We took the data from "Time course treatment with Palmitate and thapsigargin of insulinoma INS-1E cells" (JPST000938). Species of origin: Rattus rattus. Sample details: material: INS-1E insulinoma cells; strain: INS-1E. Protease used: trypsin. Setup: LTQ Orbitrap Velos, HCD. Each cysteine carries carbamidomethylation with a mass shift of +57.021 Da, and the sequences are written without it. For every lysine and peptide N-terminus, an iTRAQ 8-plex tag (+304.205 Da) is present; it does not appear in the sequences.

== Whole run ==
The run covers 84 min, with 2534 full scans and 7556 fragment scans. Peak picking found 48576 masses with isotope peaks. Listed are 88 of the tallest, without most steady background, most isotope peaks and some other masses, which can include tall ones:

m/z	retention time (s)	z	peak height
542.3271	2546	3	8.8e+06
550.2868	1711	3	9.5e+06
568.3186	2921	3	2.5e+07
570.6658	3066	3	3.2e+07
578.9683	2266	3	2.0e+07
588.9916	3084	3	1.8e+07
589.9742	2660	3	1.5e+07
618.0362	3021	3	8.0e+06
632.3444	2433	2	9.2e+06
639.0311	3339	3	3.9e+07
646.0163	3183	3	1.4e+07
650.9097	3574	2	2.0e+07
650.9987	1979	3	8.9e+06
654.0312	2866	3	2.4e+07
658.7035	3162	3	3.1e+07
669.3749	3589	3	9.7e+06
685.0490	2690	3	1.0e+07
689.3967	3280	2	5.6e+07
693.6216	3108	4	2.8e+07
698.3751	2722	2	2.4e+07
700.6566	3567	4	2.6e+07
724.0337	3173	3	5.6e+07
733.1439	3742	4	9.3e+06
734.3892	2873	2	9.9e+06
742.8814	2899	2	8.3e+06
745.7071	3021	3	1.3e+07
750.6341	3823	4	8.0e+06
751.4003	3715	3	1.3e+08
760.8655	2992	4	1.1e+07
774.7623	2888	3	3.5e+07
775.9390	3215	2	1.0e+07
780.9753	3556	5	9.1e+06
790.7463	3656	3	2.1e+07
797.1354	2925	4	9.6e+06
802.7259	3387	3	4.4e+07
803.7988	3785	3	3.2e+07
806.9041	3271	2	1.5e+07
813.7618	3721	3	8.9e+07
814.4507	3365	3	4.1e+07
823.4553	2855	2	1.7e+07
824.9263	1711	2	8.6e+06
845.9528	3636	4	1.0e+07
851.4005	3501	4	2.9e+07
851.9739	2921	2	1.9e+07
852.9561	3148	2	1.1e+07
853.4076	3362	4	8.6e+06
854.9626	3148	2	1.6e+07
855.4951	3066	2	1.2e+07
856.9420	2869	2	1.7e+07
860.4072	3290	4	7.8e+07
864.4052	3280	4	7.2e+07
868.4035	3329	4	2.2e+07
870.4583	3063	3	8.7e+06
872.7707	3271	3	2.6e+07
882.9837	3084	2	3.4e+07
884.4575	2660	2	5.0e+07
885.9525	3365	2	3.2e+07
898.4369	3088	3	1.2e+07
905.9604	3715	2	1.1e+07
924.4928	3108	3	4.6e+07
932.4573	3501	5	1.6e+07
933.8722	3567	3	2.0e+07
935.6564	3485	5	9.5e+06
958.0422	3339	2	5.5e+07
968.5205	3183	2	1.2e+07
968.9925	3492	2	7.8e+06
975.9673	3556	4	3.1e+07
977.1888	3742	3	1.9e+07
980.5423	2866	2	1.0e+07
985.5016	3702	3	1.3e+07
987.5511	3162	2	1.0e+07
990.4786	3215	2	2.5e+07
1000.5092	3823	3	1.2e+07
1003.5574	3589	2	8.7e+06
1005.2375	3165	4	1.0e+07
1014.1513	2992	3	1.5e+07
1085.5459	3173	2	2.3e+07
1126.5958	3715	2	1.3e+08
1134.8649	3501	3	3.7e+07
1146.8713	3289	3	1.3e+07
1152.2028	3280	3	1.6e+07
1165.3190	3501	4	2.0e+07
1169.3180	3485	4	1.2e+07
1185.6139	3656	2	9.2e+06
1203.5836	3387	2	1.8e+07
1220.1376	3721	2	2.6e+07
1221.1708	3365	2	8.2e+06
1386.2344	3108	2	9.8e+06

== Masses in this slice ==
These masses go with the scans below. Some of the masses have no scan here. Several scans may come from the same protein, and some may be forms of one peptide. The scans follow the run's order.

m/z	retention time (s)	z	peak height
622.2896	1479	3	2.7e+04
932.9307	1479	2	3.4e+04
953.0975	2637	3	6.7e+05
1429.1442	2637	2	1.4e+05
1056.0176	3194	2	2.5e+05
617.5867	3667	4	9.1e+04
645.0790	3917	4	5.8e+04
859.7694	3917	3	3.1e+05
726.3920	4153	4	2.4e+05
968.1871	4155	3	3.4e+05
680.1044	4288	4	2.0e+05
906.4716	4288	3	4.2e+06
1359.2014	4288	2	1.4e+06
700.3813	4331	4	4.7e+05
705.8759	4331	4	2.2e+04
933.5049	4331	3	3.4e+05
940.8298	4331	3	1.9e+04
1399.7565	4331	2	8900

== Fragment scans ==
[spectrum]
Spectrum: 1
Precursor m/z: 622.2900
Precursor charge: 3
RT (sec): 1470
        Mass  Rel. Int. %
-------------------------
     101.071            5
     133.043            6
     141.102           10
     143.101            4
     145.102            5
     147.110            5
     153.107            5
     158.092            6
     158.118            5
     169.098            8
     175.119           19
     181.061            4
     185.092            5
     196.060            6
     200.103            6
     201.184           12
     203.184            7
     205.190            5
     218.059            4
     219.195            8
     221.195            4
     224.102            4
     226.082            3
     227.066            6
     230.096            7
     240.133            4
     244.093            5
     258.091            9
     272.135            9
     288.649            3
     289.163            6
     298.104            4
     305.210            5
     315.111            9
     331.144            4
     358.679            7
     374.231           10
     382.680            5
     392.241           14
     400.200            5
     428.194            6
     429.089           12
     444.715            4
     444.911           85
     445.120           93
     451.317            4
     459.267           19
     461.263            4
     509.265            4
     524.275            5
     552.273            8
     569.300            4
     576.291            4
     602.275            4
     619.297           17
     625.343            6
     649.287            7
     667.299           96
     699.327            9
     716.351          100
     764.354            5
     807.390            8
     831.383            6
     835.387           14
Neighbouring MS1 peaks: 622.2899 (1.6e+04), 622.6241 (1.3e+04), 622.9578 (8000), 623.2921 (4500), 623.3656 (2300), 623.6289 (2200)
Assignments:
175.119 → y1
289.163 → y2
459.267 → y4
619.297 → y5
716.351 → y6
358.679 → y6++
831.383 → y7
392.241 → b1
552.273 → b2
667.299 → b3
764.354 → b4
835.387 → b5
158.092 → y1-NH3
272.135 → y2-NH3
602.275 → y5-NH3
699.327 → y6-NH3
649.287 → b3-H2O
524.275 → a2
807.390 → a5
141.102 → int(PA-CO)
169.098 → int(PA)
200.103 → int(AQ)
218.059 → int(CG)
230.096 → int(PC-CO)
240.133 → int(PAA)
244.093 → int(QD)
258.091 → int(PC)
315.111 → int(PCG)
331.144 → int(CGL)
428.194 → int(PCGL)
101.071 → immonium Q
133.043 → immonium C(cam)
305.210 → tag ion
Likeliest peptide: SCDPAAQDPCGLNR
Estimated confidence: almost certain, 99%

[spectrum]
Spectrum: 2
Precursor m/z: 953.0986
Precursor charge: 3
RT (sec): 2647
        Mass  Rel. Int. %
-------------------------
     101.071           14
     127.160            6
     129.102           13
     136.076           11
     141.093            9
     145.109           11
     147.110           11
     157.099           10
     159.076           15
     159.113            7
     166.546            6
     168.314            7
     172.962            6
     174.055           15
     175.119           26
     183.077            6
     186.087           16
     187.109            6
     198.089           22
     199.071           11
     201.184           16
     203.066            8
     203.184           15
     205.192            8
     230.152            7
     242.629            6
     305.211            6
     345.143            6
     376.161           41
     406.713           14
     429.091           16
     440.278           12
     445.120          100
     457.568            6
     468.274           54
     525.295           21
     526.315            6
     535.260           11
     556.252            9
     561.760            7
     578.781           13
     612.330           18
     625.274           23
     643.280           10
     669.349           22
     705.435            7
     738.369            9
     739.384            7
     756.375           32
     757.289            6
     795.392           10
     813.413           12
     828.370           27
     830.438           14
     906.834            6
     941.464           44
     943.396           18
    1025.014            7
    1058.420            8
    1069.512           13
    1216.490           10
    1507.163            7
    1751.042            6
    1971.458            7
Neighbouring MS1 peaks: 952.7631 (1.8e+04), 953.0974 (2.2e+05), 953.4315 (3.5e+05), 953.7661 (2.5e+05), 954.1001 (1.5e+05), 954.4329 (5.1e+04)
Assignments:
175.119 → y1
556.252 → y3
643.280 → y4
828.370 → y6
943.396 → y7
1058.420 → y8
1216.490 → y10
468.274 → b1
525.295 → b2
612.330 → b3
669.349 → b4
756.375 → b5
813.413 → b6
941.464 → b7
1069.512 → b8
376.161 → y2-NH3
625.274 → y4-H2O
738.369 → b5-H2O
795.392 → b6-H2O
440.278 → a1
129.102 → int(GV-CO)
157.099 → int(GV)
159.076 → int(TG)
159.113 → int(SV-CO)
186.087 → int(GQ)
187.109 → int(SV)
203.066 → int(SD)
101.071 → immonium Q
136.076 → immonium Y
305.211 → tag ion
739.384 → b5-H2O isotope
Likeliest peptide: YGSGSGQQSVTGVEASDDANSYW(diox)R
Estimated confidence: highly likely, 90%

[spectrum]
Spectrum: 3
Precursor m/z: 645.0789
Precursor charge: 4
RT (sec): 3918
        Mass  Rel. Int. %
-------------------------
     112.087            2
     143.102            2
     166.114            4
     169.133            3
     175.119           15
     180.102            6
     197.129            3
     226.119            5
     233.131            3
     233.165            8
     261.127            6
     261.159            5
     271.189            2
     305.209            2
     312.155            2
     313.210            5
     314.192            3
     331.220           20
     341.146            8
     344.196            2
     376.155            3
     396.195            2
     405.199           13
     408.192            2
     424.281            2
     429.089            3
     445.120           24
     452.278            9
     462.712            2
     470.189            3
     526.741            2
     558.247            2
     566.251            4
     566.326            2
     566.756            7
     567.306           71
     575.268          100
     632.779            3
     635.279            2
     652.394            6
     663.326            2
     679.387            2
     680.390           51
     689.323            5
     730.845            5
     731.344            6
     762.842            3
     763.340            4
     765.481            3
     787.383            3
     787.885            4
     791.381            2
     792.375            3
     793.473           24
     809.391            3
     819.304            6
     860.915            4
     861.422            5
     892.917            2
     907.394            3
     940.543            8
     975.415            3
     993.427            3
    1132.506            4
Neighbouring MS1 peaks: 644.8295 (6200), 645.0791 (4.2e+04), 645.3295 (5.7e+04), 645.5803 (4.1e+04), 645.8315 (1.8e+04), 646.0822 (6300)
Assignments:
175.119 → y1
331.220 → y2
166.114 → y2++
809.391 → y6
405.199 → y6++
462.712 → y7++
526.741 → y8++
575.268 → y9++
632.779 → y10++
689.323 → y11++
762.842 → y12++
892.917 → y14++
452.278 → b1
567.306 → b2
680.390 → b3
793.473 → b4
940.543 → b5
313.210 → y2-H2O
314.192 → y2-NH3
663.326 → y5-NH3
791.381 → y6-H2O
396.195 → y6-H2O++
907.394 → y7-NH3
1132.506 → y9-NH3
566.756 → y9-NH3++
730.845 → y12-CH4SO++
860.915 → y14-CH4SO++
652.394 → a3
765.481 → a4
226.119 → int(PQ)
233.131 → int(LM(ox)-CO)
233.165 → int(IF-CO)
261.127 → int(LM(ox))
261.159 → int(IF)
341.146 → int(DPQ)
376.155 → int(M(ox)LD)
408.192 → int(FLM(ox))
470.189 → int(PQDE)
112.087 → immonium R-NH3
305.209 → tag ion
731.344 → y12-CH4SO++ isotope
763.340 → y12++ isotope
861.422 → y14-CH4SO++ isotope
Likeliest peptide: FDLIFLM(ox)LDPQDEAYDRR
Estimated confidence: almost certain, 99%

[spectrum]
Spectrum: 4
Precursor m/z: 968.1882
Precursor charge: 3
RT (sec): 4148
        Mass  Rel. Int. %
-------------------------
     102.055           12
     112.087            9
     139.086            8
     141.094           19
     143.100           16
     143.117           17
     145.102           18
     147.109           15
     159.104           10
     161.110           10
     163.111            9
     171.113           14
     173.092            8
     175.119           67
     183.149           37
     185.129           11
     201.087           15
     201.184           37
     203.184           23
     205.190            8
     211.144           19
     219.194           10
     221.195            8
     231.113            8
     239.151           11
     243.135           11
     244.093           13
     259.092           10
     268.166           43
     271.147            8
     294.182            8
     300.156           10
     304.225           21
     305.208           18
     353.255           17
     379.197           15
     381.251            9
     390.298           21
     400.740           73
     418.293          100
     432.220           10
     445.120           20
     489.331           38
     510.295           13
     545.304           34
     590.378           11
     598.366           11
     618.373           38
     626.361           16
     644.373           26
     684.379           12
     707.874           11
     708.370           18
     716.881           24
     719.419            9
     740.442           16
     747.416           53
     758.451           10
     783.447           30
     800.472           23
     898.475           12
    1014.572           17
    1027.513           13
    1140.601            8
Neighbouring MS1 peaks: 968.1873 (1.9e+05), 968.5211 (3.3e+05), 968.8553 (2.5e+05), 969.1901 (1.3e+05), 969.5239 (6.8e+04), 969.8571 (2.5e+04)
Assignments:
175.119 → y1
432.220 → y3
545.304 → y4
800.472 → y6
400.740 → y6++
716.881 → y11++
418.293 → b1
489.331 → b2
618.373 → b3
747.416 → b4
1014.572 → b7
684.379 → y5-NH3
783.447 → y6-NH3
898.475 → y7-NH3
1027.513 → y8-NH3
1140.601 → y9-NH3
707.874 → y11-H2O++
708.370 → y11-NH3++
390.298 → a1
590.378 → a3
719.419 → a4
143.117 → int(LG-CO)
171.113 → int(LG)
173.092 → int(AE-CO)
183.149 → int(PL-CO)
201.087 → int(AE)
211.144 → int(PL)
243.135 → int(LE)
244.093 → int(DQ)
259.092 → int(EE)
268.166 → int(PLG)
300.156 → int(GLE)
381.251 → int(PLGL)
510.295 → int(PLGLE)
102.055 → immonium E
112.087 → immonium R-NH3
305.208 → tag ion
Likeliest peptide: LAEEPLGLEVDQFLEDVRLQER
Estimated confidence: highly likely, 90%

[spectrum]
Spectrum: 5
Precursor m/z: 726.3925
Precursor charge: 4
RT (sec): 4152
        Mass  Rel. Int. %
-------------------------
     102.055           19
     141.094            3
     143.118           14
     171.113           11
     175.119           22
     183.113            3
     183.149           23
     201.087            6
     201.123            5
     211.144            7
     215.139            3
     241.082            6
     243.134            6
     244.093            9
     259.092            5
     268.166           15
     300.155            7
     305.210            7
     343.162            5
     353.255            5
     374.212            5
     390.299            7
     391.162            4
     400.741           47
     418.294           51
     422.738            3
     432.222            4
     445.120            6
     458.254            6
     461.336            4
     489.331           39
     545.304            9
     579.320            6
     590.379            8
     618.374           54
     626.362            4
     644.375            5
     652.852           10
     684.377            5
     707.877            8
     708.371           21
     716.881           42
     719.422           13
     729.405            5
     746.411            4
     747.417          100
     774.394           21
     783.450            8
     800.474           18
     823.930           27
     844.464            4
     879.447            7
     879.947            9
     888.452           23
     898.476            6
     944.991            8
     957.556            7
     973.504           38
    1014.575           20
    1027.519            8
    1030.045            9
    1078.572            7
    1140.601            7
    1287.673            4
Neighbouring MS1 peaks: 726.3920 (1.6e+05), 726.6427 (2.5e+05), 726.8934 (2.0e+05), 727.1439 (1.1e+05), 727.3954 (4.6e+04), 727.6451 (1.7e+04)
Same neutral mass as scan 4, at another charge and at about the same time. Recurring here: that scan's b4, b7, y1, y3, y4, y6, y6++ and y11++.
Assignments:
175.119 → y1
432.222 → y3
545.304 → y4
800.474 → y6
400.741 → y6++
458.254 → y7++
579.320 → y9++
652.852 → y10++
716.881 → y11++
774.394 → y12++
823.930 → y13++
888.452 → y14++
944.991 → y15++
973.504 → y16++
1030.045 → y17++
1078.572 → y18++
418.294 → b1
489.331 → b2
618.374 → b3
747.417 → b4
844.464 → b5
957.556 → b6
1014.575 → b7
684.377 → y5-NH3
783.450 → y6-NH3
898.476 → y7-NH3
1027.519 → y8-NH3
1140.601 → y9-NH3
1287.673 → y10-NH3
707.877 → y11-H2O++
708.371 → y11-NH3++
879.447 → y14-H2O++
729.405 → b4-H2O
390.299 → a1
461.336 → a2
590.379 → a3
719.422 → a4
143.118 → int(LG-CO)
171.113 → int(LG)
183.149 → int(PL-CO)
201.087 → int(AE)
211.144 → int(PL)
215.139 → int(LE-CO)
241.082 → int(EE-H2O)
243.134 → int(LE)
244.093 → int(DQ)
259.092 → int(EE)
268.166 → int(PLG)
300.155 → int(GLE)
343.162 → int(VDQ)
391.162 → int(DQF)
102.055 → immonium E
305.210 → tag ion
879.947 → y14-H2O++ isotope
Likeliest peptide: LAEEPLGLEVDQFLEDVRLQER
Estimated confidence: almost certain, 99%

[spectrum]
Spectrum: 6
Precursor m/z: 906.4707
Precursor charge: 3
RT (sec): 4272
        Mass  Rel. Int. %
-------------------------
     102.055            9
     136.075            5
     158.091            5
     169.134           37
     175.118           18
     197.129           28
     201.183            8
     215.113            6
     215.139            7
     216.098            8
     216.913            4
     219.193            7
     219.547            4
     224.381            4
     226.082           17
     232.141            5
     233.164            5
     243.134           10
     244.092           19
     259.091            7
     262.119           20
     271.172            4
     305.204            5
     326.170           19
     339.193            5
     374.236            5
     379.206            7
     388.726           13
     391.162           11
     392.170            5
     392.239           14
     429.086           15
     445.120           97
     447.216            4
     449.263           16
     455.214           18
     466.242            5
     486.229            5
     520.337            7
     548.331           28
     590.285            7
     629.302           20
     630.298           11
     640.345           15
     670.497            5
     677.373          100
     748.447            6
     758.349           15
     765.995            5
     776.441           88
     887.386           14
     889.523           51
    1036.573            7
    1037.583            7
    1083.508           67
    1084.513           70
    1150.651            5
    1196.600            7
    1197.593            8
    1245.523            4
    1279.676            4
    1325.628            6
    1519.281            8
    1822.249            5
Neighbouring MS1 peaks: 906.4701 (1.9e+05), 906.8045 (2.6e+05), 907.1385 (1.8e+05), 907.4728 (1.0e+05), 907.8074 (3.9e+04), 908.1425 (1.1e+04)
Assignments:
175.118 → y1
232.141 → y2
379.206 → y3
466.242 → y4
629.302 → y5
758.349 → y6
887.386 → y7
1083.508 → y9
1196.600 → y10
1325.628 → y11
392.239 → b1
449.263 → b2
548.331 → b3
677.373 → b4
776.441 → b5
889.523 → b6
1279.676 → b9
158.091 → y1-NH3
215.113 → y2-NH3
590.285 → y10-NH3++
520.337 → a3
748.447 → a5
169.134 → int(PV-CO)
197.129 → int(PV)
215.139 → int(EL-CO)
216.098 → int(NE-CO)
226.082 → int(NE-H2O)
243.134 → int(EL)
244.092 → int(NE)
259.091 → int(EE)
262.119 → int(FN)
326.170 → int(PVE)
391.162 → int(FNE)
455.214 → int(PVEE)
102.055 → immonium E
136.075 → immonium Y
392.170 → int(FNE) isotope
630.298 → y5 isotope
1084.513 → y9 isotope
1197.593 → y10 isotope
Likeliest peptide: SGVEVLFNELEIPVEEYSFGR
Estimated confidence: almost certain, 99%

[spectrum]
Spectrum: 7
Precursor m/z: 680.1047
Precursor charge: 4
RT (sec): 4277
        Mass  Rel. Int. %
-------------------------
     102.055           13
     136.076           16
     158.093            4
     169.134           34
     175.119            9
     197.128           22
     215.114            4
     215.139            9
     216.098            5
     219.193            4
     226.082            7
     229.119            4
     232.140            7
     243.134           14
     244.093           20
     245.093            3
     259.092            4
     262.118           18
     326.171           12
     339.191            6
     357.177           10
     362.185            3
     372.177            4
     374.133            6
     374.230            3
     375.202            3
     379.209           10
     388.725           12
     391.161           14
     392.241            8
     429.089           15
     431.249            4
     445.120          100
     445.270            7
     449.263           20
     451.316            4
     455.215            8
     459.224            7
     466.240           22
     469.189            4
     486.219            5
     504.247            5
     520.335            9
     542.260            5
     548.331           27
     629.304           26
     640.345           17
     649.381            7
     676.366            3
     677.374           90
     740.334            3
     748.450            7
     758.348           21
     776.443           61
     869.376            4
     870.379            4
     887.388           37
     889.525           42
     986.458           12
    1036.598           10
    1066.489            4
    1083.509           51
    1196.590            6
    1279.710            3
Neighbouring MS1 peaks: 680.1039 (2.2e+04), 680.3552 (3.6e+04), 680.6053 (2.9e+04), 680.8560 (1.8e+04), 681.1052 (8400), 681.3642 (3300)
Same neutral mass as scan 6, at another charge and at about the same time. The peaks in common include scan 6's y2, y3, y4, y5, y6, y7, y9 and y10.
Assignments:
175.119 → y1
232.140 → y2
379.209 → y3
466.240 → y4
629.304 → y5
758.348 → y6
887.388 → y7
986.458 → y8
1083.509 → y9
542.260 → y9++
1196.590 → y10
392.241 → b1
449.263 → b2
548.331 → b3
677.374 → b4
776.443 → b5
889.525 → b6
1036.598 → b7
158.093 → y1-NH3
215.114 → y2-NH3
362.185 → y3-NH3
740.334 → y6-H2O
869.376 → y7-H2O
1066.489 → y9-NH3
431.249 → b2-H2O
520.335 → a3
649.381 → a4
748.450 → a5
169.134 → int(PV-CO)
197.128 → int(PV)
215.139 → int(EL-CO)
216.098 → int(NE-CO)
226.082 → int(NE-H2O)
229.119 → int(VE)
243.134 → int(EL)
244.093 → int(NE)
259.092 → int(EE)
262.118 → int(FN)
326.171 → int(PVE)
357.177 → int(NEL)
372.177 → int(ELE)
375.202 → int(LFN)
391.161 → int(FNE)
455.215 → int(PVEE)
486.219 → int(NELE)
504.247 → int(LFNE)
102.055 → immonium E
136.076 → immonium Y
245.093 → int(NE) isotope
870.379 → y7-H2O isotope
Likeliest peptide: SGVEVLFNELEIPVEEYSFGR
Estimated confidence: almost certain, 99%

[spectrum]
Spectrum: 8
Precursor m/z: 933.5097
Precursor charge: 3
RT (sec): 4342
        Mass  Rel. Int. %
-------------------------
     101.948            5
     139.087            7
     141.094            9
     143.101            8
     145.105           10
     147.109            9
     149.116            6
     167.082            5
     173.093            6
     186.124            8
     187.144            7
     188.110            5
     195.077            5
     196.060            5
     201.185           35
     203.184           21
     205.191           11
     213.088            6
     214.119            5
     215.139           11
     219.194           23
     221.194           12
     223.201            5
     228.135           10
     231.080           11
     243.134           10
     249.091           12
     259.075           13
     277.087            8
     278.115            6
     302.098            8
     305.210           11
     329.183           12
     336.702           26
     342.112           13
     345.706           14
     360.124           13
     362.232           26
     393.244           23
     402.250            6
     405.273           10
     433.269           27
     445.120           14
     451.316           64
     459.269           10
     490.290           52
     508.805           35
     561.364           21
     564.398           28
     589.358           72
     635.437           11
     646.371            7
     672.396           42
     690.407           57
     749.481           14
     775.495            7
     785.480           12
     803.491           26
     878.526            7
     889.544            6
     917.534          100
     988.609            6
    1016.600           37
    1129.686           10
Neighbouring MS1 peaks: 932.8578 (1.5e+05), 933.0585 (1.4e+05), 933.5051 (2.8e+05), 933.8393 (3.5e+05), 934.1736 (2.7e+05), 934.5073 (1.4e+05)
Assignments:
451.316 → y1
564.398 → y2
635.437 → y3
749.481 → y4
878.526 → y5
362.232 → b1
433.269 → b2
490.290 → b3
589.358 → b4
690.407 → b5
803.491 → b6
917.534 → b7
1016.600 → b8
1129.686 → b9
672.396 → b5-H2O
785.480 → b6-H2O
405.273 → a2
561.364 → a4
775.495 → a6
889.544 → a7
988.609 → a8
173.093 → int(TA)
186.124 → int(NV-CO)
187.144 → int(TL-CO)
214.119 → int(NV)
215.139 → int(TL)
228.135 → int(LN)
231.080 → int(M(ox)T-H2O)
243.134 → int(LE)
249.091 → int(M(ox)T)
259.075 → int(EM(ox)-H2O)
277.087 → int(EM(ox))
302.098 → int(ADD)
329.183 → int(TLN)
305.210 → tag ion
Likeliest peptide: GAGVTLNVLEM(ox)TADDLENALK
Estimated confidence: almost certain, 99%

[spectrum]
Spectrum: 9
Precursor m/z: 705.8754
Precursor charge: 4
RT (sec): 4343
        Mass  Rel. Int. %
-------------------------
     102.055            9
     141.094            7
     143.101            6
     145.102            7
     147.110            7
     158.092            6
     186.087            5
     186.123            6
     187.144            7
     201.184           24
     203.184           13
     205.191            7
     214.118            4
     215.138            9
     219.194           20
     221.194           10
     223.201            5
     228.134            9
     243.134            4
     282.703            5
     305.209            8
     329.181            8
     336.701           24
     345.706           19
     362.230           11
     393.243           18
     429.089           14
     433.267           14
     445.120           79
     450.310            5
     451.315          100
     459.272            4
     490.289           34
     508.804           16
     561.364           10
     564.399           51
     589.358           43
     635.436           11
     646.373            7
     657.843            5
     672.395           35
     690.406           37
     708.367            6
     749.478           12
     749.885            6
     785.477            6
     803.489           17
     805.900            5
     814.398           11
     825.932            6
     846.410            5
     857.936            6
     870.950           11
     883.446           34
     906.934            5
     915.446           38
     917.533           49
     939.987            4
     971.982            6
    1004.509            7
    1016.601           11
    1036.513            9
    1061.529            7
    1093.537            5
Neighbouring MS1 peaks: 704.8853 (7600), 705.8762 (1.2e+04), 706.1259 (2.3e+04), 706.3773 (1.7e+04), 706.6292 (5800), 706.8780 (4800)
Relative to scan 8, the neutral mass is about 21.97 Da heavier. Recurring here: scan 8's b5, b6, b7, b8, y1, y2, y3 and y4.
Assignments:
451.315 → y1
564.399 → y2
282.703 → y2++
635.436 → y3
749.478 → y4
657.843 → y9++
708.367 → y10++
846.410 → y12++
362.230 → b1
433.267 → b2
490.289 → b3
589.358 → b4
690.406 → b5
803.489 → b6
917.533 → b7
1016.601 → b8
814.398 → y12-CH4SO++
672.395 → b5-H2O
785.477 → b6-H2O
561.364 → a4
158.092 → int(NA-CO)
186.087 → int(NA)
186.123 → int(NV-CO)
187.144 → int(TL-CO)
214.118 → int(NV)
215.138 → int(TL)
228.134 → int(LN)
243.134 → int(LE)
329.181 → int(TLN)
102.055 → immonium E
305.209 → tag ion
Likeliest peptide: GAGVTLNVLEM(ox)TADDLENALK plus a sodium ion in place of a proton (+21.982 Da), site not determined
Estimated confidence: highly likely, 90%

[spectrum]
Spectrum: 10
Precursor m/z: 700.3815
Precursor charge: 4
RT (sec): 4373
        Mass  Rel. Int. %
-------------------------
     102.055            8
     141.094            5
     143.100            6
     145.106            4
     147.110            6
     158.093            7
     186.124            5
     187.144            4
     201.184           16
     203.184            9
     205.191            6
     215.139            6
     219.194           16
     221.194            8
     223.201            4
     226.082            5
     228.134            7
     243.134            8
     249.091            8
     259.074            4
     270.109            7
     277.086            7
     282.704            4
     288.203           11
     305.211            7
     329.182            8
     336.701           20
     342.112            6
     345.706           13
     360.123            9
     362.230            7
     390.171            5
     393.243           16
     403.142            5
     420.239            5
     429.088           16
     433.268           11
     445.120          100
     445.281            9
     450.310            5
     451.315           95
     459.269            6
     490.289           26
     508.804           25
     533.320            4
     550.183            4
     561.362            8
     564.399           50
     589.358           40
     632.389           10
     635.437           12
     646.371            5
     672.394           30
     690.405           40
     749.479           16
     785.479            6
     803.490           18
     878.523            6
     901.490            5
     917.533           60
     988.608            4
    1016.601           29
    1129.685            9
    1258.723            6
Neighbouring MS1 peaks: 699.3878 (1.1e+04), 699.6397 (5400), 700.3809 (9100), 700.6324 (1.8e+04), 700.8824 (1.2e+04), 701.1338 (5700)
The same neutral mass as scan 8, in a different charge state. The peaks in common include that scan's b7, b8, b9, y1, y2, y3, y4 and y5.
Assignments:
451.315 → y1
564.399 → y2
282.704 → y2++
635.437 → y3
749.479 → y4
878.523 → y5
362.230 → b1
433.268 → b2
490.289 → b3
589.358 → b4
690.405 → b5
803.490 → b6
917.533 → b7
1016.601 → b8
1129.685 → b9
1258.723 → b10
672.394 → b5-H2O
785.479 → b6-H2O
561.362 → a4
988.608 → a8
187.144 → int(TL-CO)
215.139 → int(TL)
228.134 → int(LN)
243.134 → int(LE)
249.091 → int(M(ox)T)
259.074 → int(EM(ox)-H2O)
277.086 → int(EM(ox))
329.182 → int(TLN)
390.171 → int(LEM(ox))
403.142 → int(TADD)
102.055 → immonium E
305.211 → tag ion
Likeliest peptide: GAGVTLNVLEM(ox)TADDLENALK
Estimated confidence: almost certain, 99%

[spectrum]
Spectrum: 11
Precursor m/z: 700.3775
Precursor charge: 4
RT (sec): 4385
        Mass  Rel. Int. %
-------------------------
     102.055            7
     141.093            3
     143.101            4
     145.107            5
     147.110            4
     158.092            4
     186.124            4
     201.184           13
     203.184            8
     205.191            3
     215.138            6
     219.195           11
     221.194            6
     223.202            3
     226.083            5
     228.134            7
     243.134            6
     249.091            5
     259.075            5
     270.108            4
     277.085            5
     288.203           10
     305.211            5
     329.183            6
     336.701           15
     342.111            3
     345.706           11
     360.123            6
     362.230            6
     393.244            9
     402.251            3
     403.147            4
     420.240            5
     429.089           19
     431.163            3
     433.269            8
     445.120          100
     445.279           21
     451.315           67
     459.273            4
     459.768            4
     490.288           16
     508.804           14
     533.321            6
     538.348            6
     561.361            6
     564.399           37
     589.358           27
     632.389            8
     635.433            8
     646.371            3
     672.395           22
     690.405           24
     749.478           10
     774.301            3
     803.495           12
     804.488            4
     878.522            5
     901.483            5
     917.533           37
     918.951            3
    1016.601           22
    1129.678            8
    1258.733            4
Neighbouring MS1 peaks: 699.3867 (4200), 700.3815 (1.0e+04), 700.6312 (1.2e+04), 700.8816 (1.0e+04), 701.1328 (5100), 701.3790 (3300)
The same precursor as scan 10 and at about the same time. Shared peaks include that scan's b8, b9, b10, y1, y2, y3, y4 and y5.
Assignments:
451.315 → y1
564.399 → y2
635.433 → y3
749.478 → y4
878.522 → y5
362.230 → b1
433.269 → b2
490.288 → b3
589.358 → b4
690.405 → b5
803.495 → b6
917.533 → b7
1016.601 → b8
1129.678 → b9
1258.733 → b10
672.395 → b5-H2O
561.361 → a4
215.138 → int(TL)
228.134 → int(LN)
243.134 → int(LE)
249.091 → int(M(ox)T)
259.075 → int(EM(ox)-H2O)
277.085 → int(EM(ox))
329.183 → int(TLN)
403.147 → int(TADD)
102.055 → immonium E
305.211 → tag ion
804.488 → b6 isotope
Likeliest peptide: GAGVTLNVLEM(ox)TADDLENALK
Estimated confidence: highly likely, 90%

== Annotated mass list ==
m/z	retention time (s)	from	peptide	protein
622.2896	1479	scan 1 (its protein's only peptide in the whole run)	SCDPAAQDPCGLNR	Xpo5 (rests on one peptide)
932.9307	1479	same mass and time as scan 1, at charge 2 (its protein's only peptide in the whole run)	SCDPAAQDPCGLNR	Xpo5 (rests on one peptide)
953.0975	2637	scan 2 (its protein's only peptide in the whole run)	YGSGSGQQSVTGVEASDDANSYW(diox)R	Sdf2l1 (rests on one peptide)
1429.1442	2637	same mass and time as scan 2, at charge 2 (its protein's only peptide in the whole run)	YGSGSGQQSVTGVEASDDANSYW(diox)R	Sdf2l1 (rests on one peptide)
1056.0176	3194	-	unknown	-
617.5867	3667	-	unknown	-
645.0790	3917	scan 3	FDLIFLM(ox)LDPQDEAYDRR	Mcm4
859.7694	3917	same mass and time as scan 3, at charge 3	FDLIFLM(ox)LDPQDEAYDRR	Mcm4
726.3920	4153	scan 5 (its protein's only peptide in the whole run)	LAEEPLGLEVDQFLEDVRLQER	Nop53 (rests on one peptide)
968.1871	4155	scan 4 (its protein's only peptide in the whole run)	LAEEPLGLEVDQFLEDVRLQER	Nop53 (rests on one peptide)
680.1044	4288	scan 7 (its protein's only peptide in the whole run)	SGVEVLFNELEIPVEEYSFGR	Myo1b (rests on one peptide)
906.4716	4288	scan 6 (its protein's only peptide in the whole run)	SGVEVLFNELEIPVEEYSFGR	Myo1b (rests on one peptide)
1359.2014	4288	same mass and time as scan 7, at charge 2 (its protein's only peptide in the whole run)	SGVEVLFNELEIPVEEYSFGR	Myo1b (rests on one peptide)
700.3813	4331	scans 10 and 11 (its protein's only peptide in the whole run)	GAGVTLNVLEM(ox)TADDLENALK	Ugt1a7 (or a close relative) (rests on one peptide)
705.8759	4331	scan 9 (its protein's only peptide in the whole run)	GAGVTLNVLEM(ox)TADDLENALK and a sodium ion in place of a proton (+21.982 Da), position not fixed by the fragments	Ugt1a7 (or a close relative) (rests on one peptide)
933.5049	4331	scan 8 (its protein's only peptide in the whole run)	GAGVTLNVLEM(ox)TADDLENALK	Ugt1a7 (or a close relative) (rests on one peptide)
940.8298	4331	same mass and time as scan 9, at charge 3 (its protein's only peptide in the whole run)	GAGVTLNVLEM(ox)TADDLENALK + a sodium ion in place of a proton (+21.982 Da) (site open)	Ugt1a7 (or a close relative) (rests on one peptide)
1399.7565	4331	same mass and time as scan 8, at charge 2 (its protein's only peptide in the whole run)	GAGVTLNVLEM(ox)TADDLENALK	Ugt1a7 (or a close relative) (rests on one peptide)